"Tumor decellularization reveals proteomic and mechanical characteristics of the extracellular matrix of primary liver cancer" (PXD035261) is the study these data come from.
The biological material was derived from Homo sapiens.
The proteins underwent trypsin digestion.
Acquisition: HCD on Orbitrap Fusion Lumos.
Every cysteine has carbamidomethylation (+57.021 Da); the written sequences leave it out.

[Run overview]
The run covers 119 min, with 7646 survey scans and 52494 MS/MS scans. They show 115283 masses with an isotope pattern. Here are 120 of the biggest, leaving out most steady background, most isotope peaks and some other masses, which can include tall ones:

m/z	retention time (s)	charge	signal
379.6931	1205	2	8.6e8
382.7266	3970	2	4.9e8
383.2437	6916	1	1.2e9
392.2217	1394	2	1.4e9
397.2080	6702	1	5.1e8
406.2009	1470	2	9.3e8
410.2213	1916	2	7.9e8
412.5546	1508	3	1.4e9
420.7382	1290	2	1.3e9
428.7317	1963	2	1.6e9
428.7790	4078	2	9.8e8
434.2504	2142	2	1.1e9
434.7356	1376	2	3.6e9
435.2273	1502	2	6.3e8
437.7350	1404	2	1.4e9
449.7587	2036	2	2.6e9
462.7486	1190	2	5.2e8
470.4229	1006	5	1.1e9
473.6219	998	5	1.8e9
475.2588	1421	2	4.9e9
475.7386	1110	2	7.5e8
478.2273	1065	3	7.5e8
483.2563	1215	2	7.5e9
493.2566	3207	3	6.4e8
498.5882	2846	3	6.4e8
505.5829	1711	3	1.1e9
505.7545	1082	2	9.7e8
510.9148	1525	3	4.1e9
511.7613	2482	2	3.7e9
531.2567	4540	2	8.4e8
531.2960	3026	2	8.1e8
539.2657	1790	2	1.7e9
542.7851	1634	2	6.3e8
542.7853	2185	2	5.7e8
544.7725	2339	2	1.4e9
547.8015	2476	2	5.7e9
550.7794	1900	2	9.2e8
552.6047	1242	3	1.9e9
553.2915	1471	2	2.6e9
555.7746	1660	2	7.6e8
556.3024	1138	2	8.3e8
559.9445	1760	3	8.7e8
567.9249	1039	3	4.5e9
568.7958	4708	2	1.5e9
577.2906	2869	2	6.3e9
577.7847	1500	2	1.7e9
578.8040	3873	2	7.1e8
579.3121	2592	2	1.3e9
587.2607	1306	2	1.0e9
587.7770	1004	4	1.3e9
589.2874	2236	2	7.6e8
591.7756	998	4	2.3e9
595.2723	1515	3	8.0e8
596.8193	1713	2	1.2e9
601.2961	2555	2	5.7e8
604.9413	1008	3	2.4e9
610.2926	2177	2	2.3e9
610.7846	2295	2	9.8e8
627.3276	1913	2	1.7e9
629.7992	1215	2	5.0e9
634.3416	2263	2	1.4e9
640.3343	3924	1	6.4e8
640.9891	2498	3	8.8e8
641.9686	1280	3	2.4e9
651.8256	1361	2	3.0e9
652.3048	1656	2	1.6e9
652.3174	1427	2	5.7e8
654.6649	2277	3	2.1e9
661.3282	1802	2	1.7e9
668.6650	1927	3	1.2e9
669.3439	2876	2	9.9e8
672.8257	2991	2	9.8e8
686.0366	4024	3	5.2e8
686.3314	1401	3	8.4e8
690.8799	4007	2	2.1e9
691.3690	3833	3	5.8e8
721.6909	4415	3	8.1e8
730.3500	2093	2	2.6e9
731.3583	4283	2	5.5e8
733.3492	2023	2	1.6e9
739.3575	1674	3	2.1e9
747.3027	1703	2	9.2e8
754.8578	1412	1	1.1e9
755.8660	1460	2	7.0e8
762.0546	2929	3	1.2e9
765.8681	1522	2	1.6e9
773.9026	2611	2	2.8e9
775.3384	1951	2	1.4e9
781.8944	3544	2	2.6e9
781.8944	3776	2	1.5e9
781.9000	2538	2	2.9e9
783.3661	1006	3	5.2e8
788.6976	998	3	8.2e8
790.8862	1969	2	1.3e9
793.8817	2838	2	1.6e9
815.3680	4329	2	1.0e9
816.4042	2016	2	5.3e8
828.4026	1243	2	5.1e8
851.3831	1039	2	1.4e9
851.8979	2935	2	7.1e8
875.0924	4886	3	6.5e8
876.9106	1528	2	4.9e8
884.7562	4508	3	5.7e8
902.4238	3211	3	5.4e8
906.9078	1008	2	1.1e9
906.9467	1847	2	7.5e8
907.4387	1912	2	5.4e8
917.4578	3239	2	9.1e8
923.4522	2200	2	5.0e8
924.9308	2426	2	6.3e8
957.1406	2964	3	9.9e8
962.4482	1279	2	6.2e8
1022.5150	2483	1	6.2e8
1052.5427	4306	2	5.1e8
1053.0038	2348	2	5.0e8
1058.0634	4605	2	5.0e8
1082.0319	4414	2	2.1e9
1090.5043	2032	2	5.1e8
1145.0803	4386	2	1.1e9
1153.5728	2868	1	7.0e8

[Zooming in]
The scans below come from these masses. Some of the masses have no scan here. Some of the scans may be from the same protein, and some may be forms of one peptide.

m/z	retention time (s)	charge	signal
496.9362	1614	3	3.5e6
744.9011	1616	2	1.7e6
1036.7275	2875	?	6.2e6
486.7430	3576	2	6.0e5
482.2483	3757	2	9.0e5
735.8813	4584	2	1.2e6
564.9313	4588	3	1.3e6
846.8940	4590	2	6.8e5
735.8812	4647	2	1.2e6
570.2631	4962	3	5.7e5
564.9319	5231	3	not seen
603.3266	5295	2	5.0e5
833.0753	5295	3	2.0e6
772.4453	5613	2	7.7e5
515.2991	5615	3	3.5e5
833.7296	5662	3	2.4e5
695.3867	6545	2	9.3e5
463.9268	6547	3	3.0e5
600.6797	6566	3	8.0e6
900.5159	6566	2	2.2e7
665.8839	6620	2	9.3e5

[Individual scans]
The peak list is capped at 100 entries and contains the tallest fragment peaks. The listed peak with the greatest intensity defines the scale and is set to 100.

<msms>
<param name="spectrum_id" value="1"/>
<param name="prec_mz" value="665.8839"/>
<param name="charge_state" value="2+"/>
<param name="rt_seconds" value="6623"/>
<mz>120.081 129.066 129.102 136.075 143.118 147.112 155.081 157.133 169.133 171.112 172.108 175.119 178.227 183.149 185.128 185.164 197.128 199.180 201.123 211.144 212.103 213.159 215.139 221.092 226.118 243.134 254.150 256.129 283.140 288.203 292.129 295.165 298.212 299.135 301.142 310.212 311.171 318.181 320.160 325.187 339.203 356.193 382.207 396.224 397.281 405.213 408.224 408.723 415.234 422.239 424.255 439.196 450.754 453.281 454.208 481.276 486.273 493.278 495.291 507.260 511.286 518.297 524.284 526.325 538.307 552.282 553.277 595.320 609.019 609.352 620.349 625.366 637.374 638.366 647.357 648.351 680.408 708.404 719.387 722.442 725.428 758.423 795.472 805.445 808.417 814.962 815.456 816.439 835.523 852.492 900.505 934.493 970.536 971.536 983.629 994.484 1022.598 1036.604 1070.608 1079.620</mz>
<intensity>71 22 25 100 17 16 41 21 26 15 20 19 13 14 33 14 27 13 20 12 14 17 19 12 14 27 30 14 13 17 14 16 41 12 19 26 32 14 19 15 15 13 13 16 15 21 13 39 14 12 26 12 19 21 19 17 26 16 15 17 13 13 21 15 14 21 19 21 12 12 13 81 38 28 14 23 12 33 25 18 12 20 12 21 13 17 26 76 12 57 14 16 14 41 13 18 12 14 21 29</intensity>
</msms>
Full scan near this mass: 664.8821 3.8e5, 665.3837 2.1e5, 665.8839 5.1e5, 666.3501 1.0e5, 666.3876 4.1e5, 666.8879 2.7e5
Rank 1: ALLVEPVINSYL
Match probability: 90%
Matched peaks: 136.075 imm Y | 298.212 b3 | 185.128 b2 | 157.133 a2 | 805.445 y7 | 722.442 b7 | 934.493 y8 | 295.165 y2 | 526.325 b5 | 397.281 b4 | 1036.604 b10 | 835.523 b8

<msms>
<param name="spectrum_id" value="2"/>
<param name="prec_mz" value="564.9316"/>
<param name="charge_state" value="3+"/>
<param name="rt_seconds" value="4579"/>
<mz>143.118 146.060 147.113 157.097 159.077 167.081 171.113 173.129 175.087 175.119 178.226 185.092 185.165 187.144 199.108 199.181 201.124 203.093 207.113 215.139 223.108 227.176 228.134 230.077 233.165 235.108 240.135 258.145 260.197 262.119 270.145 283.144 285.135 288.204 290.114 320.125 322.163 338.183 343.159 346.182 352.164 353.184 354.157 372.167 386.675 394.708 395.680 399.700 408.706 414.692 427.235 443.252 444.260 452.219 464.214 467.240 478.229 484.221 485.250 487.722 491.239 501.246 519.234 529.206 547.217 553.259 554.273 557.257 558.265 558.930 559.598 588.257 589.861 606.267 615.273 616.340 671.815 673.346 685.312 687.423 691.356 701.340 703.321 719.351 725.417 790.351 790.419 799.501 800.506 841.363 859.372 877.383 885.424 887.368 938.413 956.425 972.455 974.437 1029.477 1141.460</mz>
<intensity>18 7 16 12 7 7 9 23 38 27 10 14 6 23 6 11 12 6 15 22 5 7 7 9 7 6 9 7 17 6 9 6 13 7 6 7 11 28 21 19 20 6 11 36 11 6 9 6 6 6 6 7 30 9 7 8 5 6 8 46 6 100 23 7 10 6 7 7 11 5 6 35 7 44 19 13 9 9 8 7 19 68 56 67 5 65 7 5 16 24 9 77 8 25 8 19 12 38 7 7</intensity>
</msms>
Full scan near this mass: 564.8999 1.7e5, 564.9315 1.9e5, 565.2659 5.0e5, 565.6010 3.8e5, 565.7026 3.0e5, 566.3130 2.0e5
Rank 1: SFHFSLPSSW[+15.9949]YYR
Match probability: 90%
Matched peaks: 501.246 y3 | 877.383 y6 | 701.340 b6-H2O | 719.351 b6 | 790.351 y5 | 703.321 y4 | 487.722 y7²⁺ | 606.267 b5 | 974.437 y7 | 372.167 b3 | 588.257 b5-H2O | 338.183 y2 | 175.119 y1 | 519.234 b4 | 173.129 internal-SL-CO | 352.164 y4²⁺ | 956.425 y7-H2O | 691.356 a6 | 207.113 a2 | 185.092 internal-PS | 285.135 internal-FH | 157.097 internal-PS-CO | 201.124 internal-SL | 972.455 b9-H2O | 386.675 y5-H2O²⁺ | 354.157 b3-H2O | 452.219 b8²⁺ | 395.680 y5²⁺ | 859.372 y6-H2O | 485.250 internal-HFSL | 885.424 b8-H2O | 685.312 y4-H2O | 167.081 internal-PS-H2O | 529.206 internal-W[+15.9949]YY | 399.700 b7-H2O²⁺ | 408.706 b7²⁺ | 290.114 internal-SW[+15.9949] | 484.221 y3-NH3 | 491.239 a4 | 262.119 internal-SW[+15.9949]-CO | 235.108 b2 | 558.930 parent-H2O³⁺

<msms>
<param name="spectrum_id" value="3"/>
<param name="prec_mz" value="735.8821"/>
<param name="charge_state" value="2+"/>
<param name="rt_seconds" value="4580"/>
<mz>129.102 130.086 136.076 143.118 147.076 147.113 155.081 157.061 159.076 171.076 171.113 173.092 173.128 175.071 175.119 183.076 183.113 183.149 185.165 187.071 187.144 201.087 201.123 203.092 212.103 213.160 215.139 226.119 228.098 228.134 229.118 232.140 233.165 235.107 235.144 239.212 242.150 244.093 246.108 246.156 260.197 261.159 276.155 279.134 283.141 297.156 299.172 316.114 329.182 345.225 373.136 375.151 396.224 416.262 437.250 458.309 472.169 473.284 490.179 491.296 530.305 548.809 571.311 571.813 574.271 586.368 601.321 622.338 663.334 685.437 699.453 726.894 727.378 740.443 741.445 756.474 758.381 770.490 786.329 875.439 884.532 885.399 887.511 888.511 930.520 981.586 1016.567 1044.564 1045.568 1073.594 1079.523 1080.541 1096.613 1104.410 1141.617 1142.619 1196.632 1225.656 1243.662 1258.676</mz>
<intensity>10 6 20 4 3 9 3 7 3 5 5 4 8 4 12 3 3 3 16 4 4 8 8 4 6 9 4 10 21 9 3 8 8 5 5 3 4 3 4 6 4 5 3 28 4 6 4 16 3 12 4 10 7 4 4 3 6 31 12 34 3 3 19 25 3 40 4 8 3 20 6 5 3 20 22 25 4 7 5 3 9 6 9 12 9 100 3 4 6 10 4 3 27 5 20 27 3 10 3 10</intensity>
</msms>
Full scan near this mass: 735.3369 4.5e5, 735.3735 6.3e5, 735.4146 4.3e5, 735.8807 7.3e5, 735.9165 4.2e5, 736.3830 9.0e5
Rank 1: SSAQ[+0.9840]DPQAVLGALGR
Match probability: 99%
Matched peaks: 981.586 y10 | 586.368 y6 | 491.296 y10²⁺ | 473.284 y5 | 1096.613 y11 | 756.474 y8 | 228.098 b3-H2O | 685.437 y7 | 316.114 internal-AQ[+0.9840]D | 185.165 internal-VL-CO | 175.119 y1 | 345.225 y3 | 490.179 b5 | 1225.656 y12 | 375.151 b4 | 226.119 internal-PQ | 884.532 y9 | 213.160 internal-VL | 201.087 internal-AQ[+0.9840] | 232.140 y2 | 396.224 internal-PQAV | 157.061 b2-H2O | 297.156 internal-PQA | 885.399 b9 | 472.169 b5-H2O | 786.329 b8 | 171.113 internal-AV | 246.108 b3 | 143.118 internal-AV-CO | 173.092 internal-AQ[+0.9840]-CO | 416.262 y4 | 299.172 internal-QAV | 242.150 internal-LGA | 175.071 b2 | 159.076 internal-SA | 147.076 a2 | 548.809 y11²⁺

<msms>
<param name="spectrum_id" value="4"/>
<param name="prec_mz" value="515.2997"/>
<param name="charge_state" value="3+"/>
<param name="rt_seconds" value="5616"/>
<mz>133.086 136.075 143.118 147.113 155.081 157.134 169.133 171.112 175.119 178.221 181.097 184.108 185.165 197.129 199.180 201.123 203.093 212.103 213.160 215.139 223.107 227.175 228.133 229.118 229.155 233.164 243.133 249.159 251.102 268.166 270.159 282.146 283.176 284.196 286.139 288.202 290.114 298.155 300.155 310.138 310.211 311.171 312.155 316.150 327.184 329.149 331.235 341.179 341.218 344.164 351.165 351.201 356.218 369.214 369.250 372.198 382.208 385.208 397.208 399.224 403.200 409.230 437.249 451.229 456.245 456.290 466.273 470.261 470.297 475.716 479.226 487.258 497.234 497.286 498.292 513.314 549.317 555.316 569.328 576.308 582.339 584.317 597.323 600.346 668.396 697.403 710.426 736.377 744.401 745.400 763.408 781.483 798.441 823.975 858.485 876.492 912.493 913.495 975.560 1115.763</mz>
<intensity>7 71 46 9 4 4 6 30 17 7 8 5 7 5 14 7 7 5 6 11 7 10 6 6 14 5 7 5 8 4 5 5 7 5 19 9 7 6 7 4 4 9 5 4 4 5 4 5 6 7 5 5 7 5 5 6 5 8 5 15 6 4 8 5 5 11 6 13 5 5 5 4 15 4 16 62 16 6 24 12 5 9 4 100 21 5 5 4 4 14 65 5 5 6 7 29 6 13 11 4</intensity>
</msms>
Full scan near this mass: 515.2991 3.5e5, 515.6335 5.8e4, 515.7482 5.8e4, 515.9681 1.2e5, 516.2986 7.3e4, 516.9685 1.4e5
Rank 1: AVLGEVVLYSGARPL
Match probability: 99%
Matched peaks: 600.346 y6 | 136.075 imm Y | 763.408 y7 | 513.314 y5 | 143.118 a2 | 171.112 b2 | 876.492 y8 | 569.328 b6 | 668.396 b7 | 286.139 internal-GEV | 399.224 internal-VLGE | 745.400 y7-H2O | 229.155 y2 | 470.261 b5 | 975.560 y9 | 456.290 y4 | 385.208 internal-GEVV | 251.102 internal-YS | 300.155 internal-LGE | 223.107 internal-YS-CO | 201.123 internal-EV-CO | 185.165 internal-VL-CO | 858.485 y8-H2O | 341.218 b4 | 372.198 internal-SGAR | 229.118 internal-EV | 213.160 internal-VL | 382.208 y7²⁺ | 282.146 internal-LGE-H2O | 781.483 b8 | 284.196 b3 | 582.339 y6-H2O

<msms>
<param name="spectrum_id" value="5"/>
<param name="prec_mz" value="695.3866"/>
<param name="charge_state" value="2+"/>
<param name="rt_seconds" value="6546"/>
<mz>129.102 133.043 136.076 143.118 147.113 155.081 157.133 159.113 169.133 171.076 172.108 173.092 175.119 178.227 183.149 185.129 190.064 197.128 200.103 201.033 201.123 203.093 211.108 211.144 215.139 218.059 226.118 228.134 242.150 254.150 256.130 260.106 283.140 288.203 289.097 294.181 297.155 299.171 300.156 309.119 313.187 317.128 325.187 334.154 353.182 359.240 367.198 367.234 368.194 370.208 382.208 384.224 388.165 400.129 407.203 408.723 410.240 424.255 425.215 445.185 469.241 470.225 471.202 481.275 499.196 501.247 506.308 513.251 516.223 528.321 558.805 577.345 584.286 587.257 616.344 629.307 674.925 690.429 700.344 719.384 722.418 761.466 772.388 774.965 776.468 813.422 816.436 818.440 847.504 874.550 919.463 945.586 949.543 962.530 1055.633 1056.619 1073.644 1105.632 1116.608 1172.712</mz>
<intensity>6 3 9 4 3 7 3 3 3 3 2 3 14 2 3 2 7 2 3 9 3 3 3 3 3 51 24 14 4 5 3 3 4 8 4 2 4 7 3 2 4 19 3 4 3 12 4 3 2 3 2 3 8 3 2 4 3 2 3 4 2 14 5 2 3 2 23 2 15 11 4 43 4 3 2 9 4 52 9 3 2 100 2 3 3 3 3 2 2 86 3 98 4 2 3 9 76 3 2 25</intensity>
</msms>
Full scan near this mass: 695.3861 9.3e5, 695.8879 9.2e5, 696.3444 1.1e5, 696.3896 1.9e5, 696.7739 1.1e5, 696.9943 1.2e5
Rank 1: GCVQALALAFALR
Match probability: 99%
Matched peaks: 761.466 y7 | 945.586 y9 | 874.550 y8 | 1073.644 y10 | 690.429 y6 | 218.059 b2 | 577.345 y5 | 1172.712 y11 | 506.308 y4 | 317.128 b3 | 516.223 b5 | 228.134 internal-VQ | 175.119 y1 | 359.240 y3 | 1056.619 y10-NH3 | 629.307 b6 | 700.344 b7 | 288.203 y2 | 388.165 internal-CVQ | 299.171 internal-VQA | 190.064 a2 | 445.185 b4 | 313.187 internal-QAL | 813.422 b8 | 200.103 internal-QA | 133.043 imm C(cam) | 499.196 b5-NH3 | 157.133 internal-AL-CO | 260.106 internal-CV | 384.224 internal-QALA | 185.129 internal-AL | 172.108 internal-QA-CO

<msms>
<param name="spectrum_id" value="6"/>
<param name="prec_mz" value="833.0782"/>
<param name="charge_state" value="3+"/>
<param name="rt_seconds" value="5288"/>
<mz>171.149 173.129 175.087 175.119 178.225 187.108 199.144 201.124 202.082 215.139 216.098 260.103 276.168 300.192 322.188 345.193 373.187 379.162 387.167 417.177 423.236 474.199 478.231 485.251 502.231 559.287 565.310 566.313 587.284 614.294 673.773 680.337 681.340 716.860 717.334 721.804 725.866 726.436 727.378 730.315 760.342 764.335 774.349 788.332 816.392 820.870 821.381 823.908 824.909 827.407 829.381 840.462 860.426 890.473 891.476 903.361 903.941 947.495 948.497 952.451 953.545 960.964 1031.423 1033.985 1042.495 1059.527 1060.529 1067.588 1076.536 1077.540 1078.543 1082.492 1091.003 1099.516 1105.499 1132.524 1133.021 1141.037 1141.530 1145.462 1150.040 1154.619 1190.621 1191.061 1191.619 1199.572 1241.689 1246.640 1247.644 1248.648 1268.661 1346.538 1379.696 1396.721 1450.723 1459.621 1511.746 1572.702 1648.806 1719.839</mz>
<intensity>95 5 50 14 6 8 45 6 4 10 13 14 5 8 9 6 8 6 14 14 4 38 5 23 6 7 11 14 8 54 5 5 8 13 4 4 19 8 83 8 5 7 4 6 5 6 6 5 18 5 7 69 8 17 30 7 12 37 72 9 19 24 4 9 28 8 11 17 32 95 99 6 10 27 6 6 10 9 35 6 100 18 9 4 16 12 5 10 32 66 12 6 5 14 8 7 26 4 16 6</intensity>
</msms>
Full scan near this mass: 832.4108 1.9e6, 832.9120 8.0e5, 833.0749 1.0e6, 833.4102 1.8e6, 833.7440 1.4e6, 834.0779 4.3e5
Rank 1: VVTNYNSAHDQNSNLLIEYFR
Match probability: 99%
Matched peaks: 1150.040 y19²⁺ | 171.149 a2 | 727.378 y5 | 840.462 y6 | 614.294 y4 | 199.144 b2 | 1141.530 y19-NH3²⁺ | 1042.495 y17²⁺ | 1099.516 y18²⁺ | 1511.746 y12 | 960.964 y16²⁺ | 485.251 y3 | 953.545 y7 | 824.909 y13²⁺ | 1154.619 y9 | 1067.588 y8 | 1648.806 y13 | 1396.721 y11 | 175.119 y1 | 216.098 internal-TN | 903.941 y15²⁺ | 1199.572 y20²⁺ | 1268.661 y10 | 1091.003 y18-NH3²⁺ | 1141.037 y19-H2O²⁺ | 952.451 y16-NH3²⁺ | 322.188 y2 | 1033.985 y17-NH3²⁺ | 860.426 y14²⁺ | 300.192 b3 | 829.381 b15²⁺ | 559.287 b5-H2O | 201.124 internal-VT | 379.162 internal-TNY | 820.870 b15-NH3²⁺ | 1719.839 y14 | 827.407 parent-NH3³⁺ | 1379.696 y11-NH3 | 173.129 internal-VT-CO | 816.392 y13-NH3²⁺ | 478.231 internal-VTNY | 1191.061 y20-NH3²⁺ | 202.082 internal-NS

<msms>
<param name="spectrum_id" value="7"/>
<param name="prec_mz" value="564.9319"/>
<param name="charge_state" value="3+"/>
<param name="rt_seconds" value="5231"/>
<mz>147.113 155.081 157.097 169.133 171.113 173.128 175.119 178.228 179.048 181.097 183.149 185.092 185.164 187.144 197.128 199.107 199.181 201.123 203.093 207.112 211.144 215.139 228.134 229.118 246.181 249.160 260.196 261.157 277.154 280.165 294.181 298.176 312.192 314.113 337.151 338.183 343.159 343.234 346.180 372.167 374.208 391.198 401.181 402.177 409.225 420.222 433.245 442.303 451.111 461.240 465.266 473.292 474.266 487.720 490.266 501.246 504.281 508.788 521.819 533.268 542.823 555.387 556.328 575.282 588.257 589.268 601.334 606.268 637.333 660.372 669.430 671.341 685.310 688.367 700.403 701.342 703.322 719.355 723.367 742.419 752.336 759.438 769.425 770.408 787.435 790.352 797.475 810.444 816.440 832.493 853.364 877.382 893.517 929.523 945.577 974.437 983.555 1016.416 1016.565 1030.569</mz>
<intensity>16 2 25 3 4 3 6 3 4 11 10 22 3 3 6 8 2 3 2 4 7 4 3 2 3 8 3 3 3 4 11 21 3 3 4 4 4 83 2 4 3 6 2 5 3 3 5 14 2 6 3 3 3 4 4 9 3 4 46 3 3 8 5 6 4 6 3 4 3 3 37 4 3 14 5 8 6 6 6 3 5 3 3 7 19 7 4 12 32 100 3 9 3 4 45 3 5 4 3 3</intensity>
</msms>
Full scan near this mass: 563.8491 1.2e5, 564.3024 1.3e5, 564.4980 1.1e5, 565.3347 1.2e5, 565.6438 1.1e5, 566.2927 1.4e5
Rank 1: SFHFSLPSSW[+15.9949]YYR
Match probability: 40%
Other contenders: none of these 60%
Matched peaks: 877.382 y6 | 501.246 y3 | 701.342 b6-H2O | 790.352 y5 | 175.119 y1 | 703.322 y4 | 719.355 b6 | 372.167 b3 | 207.112 a2 | 606.268 b5 | 588.257 b5-H2O | 338.183 y2 | 487.720 y7²⁺ | 685.310 y4-H2O | 974.437 y7

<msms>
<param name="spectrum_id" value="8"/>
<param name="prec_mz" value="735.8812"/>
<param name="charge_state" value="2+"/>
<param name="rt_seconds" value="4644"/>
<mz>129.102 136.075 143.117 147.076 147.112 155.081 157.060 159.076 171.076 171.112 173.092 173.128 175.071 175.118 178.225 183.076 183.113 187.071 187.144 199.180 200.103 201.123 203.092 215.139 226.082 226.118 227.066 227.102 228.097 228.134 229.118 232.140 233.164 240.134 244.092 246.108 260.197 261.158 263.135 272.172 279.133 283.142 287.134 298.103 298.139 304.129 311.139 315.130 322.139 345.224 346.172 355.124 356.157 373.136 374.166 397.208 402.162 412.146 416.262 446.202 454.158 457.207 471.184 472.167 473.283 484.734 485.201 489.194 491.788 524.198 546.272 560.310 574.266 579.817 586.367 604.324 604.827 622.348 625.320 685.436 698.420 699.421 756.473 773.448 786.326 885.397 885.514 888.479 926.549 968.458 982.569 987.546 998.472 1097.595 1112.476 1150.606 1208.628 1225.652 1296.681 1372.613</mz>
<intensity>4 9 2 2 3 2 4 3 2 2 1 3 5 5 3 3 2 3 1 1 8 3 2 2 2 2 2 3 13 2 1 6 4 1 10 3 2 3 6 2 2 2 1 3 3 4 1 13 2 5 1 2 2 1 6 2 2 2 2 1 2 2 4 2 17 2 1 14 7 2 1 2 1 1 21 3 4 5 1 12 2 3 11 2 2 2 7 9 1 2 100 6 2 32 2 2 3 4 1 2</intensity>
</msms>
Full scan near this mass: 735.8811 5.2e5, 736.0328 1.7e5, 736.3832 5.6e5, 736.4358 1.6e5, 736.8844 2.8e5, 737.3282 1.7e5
Same precursor as scan 3. A modification may sit on another residue here, which would move the fragments between the two sites. Shared peaks include scan 3's y2, y3, y4, y5, y6, y7, y8 and y12.
Rank 1: SSAQDPQ[+0.9840]AVLGALGR
Match probability: 99%
Matched peaks: 982.569 y10 | 1097.595 y11 | 586.367 y6 | 473.283 y5 | 489.194 b5 | 228.097 b3-H2O | 315.130 internal-AQD | 685.436 y7 | 756.473 y8 | 244.092 internal-QD | 200.103 internal-AQ | 491.788 y10²⁺ | 885.514 y9 | 232.140 y2 | 374.166 b4 | 175.118 y1 | 175.071 b2 | 345.224 y3 | 157.060 b2-H2O | 471.184 b5-H2O | 1225.652 y12 | 604.827 y12-H2O²⁺+i | 298.139 internal-PQ[+0.9840]A | 1208.628 y12-NH3 | 246.108 b3 | 159.076 internal-SA | 604.324 y12-H2O²⁺ | 227.102 internal-PQ[+0.9840] | 397.208 internal-PQ[+0.9840]AV | 416.262 y4 | 356.157 b4-H2O | 885.397 b9 | 402.162 internal-SAQD | 786.326 b8 | 147.076 a2 | 143.117 internal-AV-CO | 998.472 b10 | 472.167 b5-NH3 | 171.112 internal-AV | 287.134 internal-SAQ | 346.172 a4 | 1296.681 y13

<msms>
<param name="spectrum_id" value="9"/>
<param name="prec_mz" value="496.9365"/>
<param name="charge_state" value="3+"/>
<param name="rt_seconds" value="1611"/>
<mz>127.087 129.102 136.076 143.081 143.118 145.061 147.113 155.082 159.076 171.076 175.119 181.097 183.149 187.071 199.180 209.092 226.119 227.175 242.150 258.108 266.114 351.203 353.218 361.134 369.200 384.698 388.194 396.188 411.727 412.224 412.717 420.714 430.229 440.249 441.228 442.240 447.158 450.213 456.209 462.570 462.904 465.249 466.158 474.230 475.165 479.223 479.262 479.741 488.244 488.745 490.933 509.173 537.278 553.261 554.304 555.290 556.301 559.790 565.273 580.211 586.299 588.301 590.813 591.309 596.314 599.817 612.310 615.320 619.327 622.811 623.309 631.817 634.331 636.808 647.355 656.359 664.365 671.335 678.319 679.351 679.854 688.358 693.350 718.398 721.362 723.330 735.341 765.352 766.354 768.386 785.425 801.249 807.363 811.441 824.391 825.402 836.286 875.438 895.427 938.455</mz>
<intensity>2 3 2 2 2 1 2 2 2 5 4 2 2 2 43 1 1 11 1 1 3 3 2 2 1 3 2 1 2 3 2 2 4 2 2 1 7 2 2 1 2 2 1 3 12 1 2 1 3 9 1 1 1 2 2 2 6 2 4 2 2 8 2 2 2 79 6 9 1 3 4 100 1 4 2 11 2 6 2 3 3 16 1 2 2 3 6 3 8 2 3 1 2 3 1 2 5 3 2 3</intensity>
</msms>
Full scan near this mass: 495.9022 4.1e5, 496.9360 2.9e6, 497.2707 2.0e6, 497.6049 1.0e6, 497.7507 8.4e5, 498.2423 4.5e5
Rank 1: LLSGSRPVTQAGM[+15.9949]R
Match probability: 99%
Matched peaks: 631.817 y12²⁺ | 599.817 y12-CH4SO²⁺ | 199.180 a2 | 688.358 y13²⁺ | 227.175 b2 | 656.359 y13-CH4SO²⁺ | 615.320 y6-CH4SO | 588.301 y11²⁺ | 556.301 y11-CH4SO²⁺ | 623.309 y12-NH3²⁺ | 175.119 y1 | 679.854 y13-H2O²⁺+i | 622.811 y12-H2O²⁺ | 811.441 y8-CH4SO | 679.351 y13-H2O²⁺ | 875.438 y8 | 388.194 internal-SGSR | 353.218 b4-H2O | 450.213 y4 | 440.249 b5-H2O | 559.790 y10²⁺ | 490.933 parent-H2O³⁺

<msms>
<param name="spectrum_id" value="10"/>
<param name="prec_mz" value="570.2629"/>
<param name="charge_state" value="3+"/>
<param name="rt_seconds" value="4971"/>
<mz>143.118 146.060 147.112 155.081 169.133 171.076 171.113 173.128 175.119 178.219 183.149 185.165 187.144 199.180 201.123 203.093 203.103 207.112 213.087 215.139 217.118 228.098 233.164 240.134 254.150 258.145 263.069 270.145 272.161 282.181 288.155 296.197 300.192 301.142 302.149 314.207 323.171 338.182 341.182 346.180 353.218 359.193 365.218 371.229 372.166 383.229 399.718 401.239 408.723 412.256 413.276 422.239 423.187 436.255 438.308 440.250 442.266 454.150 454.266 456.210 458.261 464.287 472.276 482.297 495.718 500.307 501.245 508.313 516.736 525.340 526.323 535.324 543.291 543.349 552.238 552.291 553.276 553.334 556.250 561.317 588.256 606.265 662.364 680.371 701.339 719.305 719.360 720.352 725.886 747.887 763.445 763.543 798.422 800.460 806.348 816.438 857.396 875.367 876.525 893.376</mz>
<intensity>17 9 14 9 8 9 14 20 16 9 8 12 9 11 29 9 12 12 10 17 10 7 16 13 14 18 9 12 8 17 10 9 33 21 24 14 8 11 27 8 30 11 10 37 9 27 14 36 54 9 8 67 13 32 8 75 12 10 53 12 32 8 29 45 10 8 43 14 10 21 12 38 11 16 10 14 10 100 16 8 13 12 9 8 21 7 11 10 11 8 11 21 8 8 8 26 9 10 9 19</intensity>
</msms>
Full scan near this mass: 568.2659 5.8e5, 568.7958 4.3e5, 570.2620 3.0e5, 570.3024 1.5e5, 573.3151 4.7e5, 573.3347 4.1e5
Rank 1: SFHFSLPSSW[+31.9898]YYR
Match probability: 40%
Other contenders: none of these 60%
Matched peaks: 501.245 y3 | 701.339 b6-H2O | 893.376 y6 | 175.119 y1 | 588.256 b5-H2O | 606.265 b5 | 207.112 a2 | 338.182 y2 | 875.367 y6-H2O | 495.718 y7²⁺ | 372.166 b3 | 806.348 y5

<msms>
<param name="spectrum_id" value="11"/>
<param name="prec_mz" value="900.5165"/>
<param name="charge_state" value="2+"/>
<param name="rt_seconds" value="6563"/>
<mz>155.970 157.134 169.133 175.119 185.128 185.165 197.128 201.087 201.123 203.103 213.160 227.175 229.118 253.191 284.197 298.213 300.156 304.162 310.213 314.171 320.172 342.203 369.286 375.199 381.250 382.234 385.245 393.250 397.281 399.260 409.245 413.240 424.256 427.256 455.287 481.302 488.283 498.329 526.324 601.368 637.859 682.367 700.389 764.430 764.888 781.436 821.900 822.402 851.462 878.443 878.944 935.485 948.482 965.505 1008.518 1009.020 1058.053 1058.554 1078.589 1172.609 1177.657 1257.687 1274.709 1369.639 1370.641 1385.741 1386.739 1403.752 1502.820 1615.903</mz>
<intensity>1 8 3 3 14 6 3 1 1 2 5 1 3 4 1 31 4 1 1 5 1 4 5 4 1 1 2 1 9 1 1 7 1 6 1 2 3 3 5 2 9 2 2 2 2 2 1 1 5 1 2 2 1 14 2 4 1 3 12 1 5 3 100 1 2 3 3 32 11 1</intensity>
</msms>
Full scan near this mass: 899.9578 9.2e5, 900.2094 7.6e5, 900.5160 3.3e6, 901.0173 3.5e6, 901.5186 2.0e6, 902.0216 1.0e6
Against scan 1, this peptide measures about 469.27 Da heavier. Recurring here: scan 1's b2, b3, b4 and b5. Shifted by that mass: that scan's y2 to 764.430 (y6 here), y7 to 1274.709 (y11 here), y8 to 1403.752 (y12 here).
Rank 1: ALLVEPVINSYLLAER
Match probability: 99%
Matched peaks: 1274.709 y11 | 1403.752 y12 | 298.213 b3 | 965.505 y8 | 185.128 b2 | 1078.589 y9 | 1502.820 y13 | 637.859 y11²⁺ | 397.281 b4 | 157.134 a2 | 427.256 internal-LLAE | 185.165 internal-LV-CO | 851.462 y7 | 213.160 internal-LV | 1177.657 y10 | 314.171 internal-LAE | 369.286 a4 | 526.324 b5 | 342.203 internal-LVE | 375.199 y3 | 498.329 a5 | 1386.739 y12-NH3 | 1385.741 y12-H2O | 197.128 internal-PV | 175.119 y1 | 229.118 internal-VE | 488.283 y4 | 169.133 internal-PV-CO | 1257.687 y11-NH3 | 601.368 y5 | 764.430 y6 | 227.175 internal-LL | 1615.903 y14 | 310.213 internal-PVI | 304.162 y2 | 948.482 y8-NH3 | 424.256 internal-PVIN | 201.087 internal-AE | 201.123 internal-VE-CO | 455.287 internal-LLVE

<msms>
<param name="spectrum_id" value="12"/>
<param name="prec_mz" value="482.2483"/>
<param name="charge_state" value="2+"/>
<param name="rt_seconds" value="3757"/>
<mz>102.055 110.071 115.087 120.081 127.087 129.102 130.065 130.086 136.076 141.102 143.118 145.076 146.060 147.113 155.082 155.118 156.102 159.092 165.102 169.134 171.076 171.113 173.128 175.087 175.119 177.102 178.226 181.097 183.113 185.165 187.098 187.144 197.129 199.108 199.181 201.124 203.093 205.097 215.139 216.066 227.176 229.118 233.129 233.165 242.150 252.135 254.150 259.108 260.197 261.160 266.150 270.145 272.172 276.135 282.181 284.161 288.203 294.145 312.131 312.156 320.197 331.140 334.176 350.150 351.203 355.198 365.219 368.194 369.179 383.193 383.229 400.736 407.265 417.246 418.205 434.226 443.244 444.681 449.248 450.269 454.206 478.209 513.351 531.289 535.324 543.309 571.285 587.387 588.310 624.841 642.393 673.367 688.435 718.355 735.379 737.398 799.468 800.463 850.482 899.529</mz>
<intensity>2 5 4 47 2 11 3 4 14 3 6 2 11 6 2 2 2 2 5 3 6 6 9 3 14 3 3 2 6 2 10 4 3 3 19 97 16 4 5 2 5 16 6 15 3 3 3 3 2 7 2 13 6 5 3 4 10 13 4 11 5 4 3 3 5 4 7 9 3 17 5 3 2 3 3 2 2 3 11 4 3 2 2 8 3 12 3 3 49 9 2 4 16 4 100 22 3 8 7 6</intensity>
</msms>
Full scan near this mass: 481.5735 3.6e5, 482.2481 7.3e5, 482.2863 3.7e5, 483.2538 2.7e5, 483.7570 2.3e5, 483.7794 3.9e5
Rank 1: DIFGNEIR
Match probability: 98%
Matched peaks: 735.379 y6 | 201.124 a2 | 588.310 y5 | 120.081 imm F | 229.118 b2 | 233.165 internal-IF-CO | 175.119 y1 | 288.203 y2 | 368.194 y6²⁺ | 531.289 y4 | 261.160 internal-IF | 205.097 internal-FG | 718.355 y6-NH3 | 571.285 y5-NH3 | 417.246 y3 | 177.102 internal-FG-CO | 102.055 imm E | 266.150 y4²⁺

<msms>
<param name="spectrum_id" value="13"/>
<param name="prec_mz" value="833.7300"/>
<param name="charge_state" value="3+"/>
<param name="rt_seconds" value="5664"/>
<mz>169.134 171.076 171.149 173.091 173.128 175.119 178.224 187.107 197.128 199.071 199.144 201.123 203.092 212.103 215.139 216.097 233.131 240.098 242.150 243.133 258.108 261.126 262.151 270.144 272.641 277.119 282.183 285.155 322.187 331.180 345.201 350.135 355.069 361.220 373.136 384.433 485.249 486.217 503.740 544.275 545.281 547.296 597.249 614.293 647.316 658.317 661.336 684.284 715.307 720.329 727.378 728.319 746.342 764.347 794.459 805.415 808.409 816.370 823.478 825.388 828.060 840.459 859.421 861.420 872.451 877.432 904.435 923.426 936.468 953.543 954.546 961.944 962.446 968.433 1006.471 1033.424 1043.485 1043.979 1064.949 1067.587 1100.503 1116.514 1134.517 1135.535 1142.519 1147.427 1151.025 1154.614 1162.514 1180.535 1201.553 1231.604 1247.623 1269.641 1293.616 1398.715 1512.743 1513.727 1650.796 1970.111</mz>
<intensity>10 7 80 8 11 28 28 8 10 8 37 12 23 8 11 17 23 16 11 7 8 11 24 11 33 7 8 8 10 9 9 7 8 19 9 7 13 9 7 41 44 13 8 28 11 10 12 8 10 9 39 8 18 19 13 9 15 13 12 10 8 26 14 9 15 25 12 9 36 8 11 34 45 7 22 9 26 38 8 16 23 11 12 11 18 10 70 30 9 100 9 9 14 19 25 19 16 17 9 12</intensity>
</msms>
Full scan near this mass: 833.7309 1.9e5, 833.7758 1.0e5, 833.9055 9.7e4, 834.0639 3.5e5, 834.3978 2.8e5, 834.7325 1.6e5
Relative to scan 6, this peptide measures about 1.96 Da heavier. Recurring here: that scan's y2, y3, y4, y5, y6, y7, y8 and y9. Shifted by that mass, divided by the ion's charge: that scan's y16²⁺ to 961.944, y17²⁺ to 1043.485, y18²⁺ to 1100.503, y19²⁺ to 1151.025.
Rank 1: VVTNYN[+0.9840]SAHDQN[+0.9840]SNLLIEYFR
Match probability: 90%
Matched peaks: 171.149 a2 | 1151.025 y19²⁺ | 962.446 y16²⁺+i | 727.378 y5 | 1043.979 y17²⁺+i | 199.144 b2 | 961.944 y16²⁺ | 1154.614 y9 | 614.293 y4 | 175.119 y1 | 1043.485 y17²⁺ | 840.459 y6 | 1100.503 y18²⁺ | 1269.641 y10 | 1142.519 y19-NH3²⁺ | 1512.743 y12 | 1067.587 y8 | 485.249 y3 | 904.435 y15²⁺ | 825.388 y13²⁺ | 322.187 y2 | 828.060 parent-NH3³⁺ | 953.543 y7 | 282.183 b3-H2O | 243.133 y3²⁺

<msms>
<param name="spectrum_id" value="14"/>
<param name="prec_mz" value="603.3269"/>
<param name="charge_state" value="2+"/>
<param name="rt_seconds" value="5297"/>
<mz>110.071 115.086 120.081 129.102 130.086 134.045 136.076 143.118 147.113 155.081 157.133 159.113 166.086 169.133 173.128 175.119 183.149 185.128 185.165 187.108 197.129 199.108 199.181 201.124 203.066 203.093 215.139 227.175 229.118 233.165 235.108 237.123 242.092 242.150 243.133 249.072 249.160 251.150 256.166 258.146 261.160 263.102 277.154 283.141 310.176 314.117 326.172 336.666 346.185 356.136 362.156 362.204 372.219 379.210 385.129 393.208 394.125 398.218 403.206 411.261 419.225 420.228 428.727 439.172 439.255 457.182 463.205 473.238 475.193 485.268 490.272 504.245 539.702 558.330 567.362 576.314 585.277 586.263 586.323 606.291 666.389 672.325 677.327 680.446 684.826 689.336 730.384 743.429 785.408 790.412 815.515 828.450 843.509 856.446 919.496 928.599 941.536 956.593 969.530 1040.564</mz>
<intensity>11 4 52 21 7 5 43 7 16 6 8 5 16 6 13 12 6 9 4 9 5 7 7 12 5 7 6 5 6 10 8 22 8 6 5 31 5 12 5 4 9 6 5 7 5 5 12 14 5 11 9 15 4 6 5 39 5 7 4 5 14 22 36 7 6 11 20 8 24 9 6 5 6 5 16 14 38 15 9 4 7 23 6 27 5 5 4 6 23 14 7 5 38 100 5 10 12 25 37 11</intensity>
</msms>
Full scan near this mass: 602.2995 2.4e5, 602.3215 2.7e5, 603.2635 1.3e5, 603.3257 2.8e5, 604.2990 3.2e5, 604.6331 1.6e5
Rank 1: RGCVQALALAF
Match probability: 99%
Matched peaks: 856.446 b8 | 120.081 imm F | 393.208 b7²⁺ | 969.530 b9 | 428.727 b8²⁺ | 785.408 b7 | 672.325 b6 | 237.123 y2 | 166.086 y1 | 336.666 b6²⁺ | 941.536 a9 | 1040.564 b10 | 485.268 b9²⁺ | 828.450 a8 | 256.166 internal-ALA

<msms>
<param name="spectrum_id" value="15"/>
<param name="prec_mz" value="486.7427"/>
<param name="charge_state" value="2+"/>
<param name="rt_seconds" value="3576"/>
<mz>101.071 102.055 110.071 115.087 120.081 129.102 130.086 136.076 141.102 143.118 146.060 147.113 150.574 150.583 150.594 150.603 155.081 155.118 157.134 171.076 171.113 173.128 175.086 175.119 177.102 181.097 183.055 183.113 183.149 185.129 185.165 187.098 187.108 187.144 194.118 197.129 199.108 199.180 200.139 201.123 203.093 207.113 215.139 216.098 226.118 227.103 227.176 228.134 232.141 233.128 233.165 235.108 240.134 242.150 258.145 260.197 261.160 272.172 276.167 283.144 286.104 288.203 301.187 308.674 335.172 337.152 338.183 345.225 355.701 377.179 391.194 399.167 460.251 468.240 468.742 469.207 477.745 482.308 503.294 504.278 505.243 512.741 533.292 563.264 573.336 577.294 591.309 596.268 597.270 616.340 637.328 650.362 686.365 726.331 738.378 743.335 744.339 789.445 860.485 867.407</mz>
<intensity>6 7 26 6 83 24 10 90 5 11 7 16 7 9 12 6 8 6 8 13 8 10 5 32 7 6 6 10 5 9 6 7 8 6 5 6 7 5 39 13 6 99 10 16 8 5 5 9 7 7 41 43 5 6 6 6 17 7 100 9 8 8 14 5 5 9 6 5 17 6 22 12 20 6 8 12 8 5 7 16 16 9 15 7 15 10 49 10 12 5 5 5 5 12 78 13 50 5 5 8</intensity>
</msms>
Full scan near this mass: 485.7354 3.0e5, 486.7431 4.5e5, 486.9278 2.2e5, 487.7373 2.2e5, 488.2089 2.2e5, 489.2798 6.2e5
Rank 1: AYFSLDTR
Match probability: 99%
Matched peaks: 276.167 y2 | 207.113 a2 | 136.076 imm Y | 120.081 imm F | 738.378 y6 | 591.309 y5 | 235.108 b2 | 175.119 y1 | 391.194 y3 | 504.278 y4 | 201.123 internal-SL | 469.207 b4 | 183.113 internal-SL-H2O | 173.128 internal-SL-CO

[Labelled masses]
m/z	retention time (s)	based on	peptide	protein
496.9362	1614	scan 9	LLSGSRPVTQAGM[+15.9949]R	CD55
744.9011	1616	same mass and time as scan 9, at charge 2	LLSGSRPVTQAGM[+15.9949]R	CD55
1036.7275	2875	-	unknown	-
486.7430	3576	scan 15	AYFSLDTR	CDH1
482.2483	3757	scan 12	DIFGNEIR	TAT
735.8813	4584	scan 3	SSAQ[+0.9840]DPQAVLGALGR	VARS1
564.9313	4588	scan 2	SFHFSLPSSW[+15.9949]YYR	CD55
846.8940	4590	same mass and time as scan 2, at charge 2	SFHFSLPSSW[+15.9949]YYR	CD55
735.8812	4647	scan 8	SSAQDPQ[+0.9840]AVLGALGR	VARS1
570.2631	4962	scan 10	SFHFSLPSSW[+31.9898]YYR (only a guess)	CD55, if the peptide is right
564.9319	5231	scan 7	SFHFSLPSSW[+15.9949]YYR (only a guess)	CD55, if the peptide is right
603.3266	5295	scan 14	RGCVQALALAF	TP53I13
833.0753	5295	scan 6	VVTNYNSAHDQNSNLLIEYFR	TGM2
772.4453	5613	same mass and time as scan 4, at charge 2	AVLGEVVLYSGARPL	VARS1
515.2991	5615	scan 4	AVLGEVVLYSGARPL	VARS1
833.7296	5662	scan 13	VVTNYN[+0.9840]SAHDQN[+0.9840]SNLLIEYFR	TGM2
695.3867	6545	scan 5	GCVQALALAFALR	TP53I13
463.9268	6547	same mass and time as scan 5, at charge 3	GCVQALALAFALR	TP53I13
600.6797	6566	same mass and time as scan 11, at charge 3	ALLVEPVINSYLLAER	TGM2
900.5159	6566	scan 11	ALLVEPVINSYLLAER	TGM2
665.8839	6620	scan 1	ALLVEPVINSYL	TGM2

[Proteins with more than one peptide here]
- Scans 1, 6, 11 and 13: 3 peptides of Protein-glutamine gamma-glutamyltransferase 2 (TGM2, P21980). These scans cover residues 297-317 and 565-580 of its 687 residues.
- Scans 2 and 9: 2 peptides of Isoform 1 of Complement decay-accelerating factor (CD55, P08174-2). These scans cover residues 358-371 and 388-400 of its 440 residues. Scans 7 and 10 may belong here too.
- Scans 3, 4 and 8: 2 peptides of Valine--tRNA ligase (VARS1, P26640). These scans cover residues 123-137 and 202-216 of its 1264 residues.
- Scans 5 and 14: 2 peptides of Tumor protein p53-inducible protein 13 (TP53I13, Q8NBR0). These scans cover residues 167-180 of its 393 residues.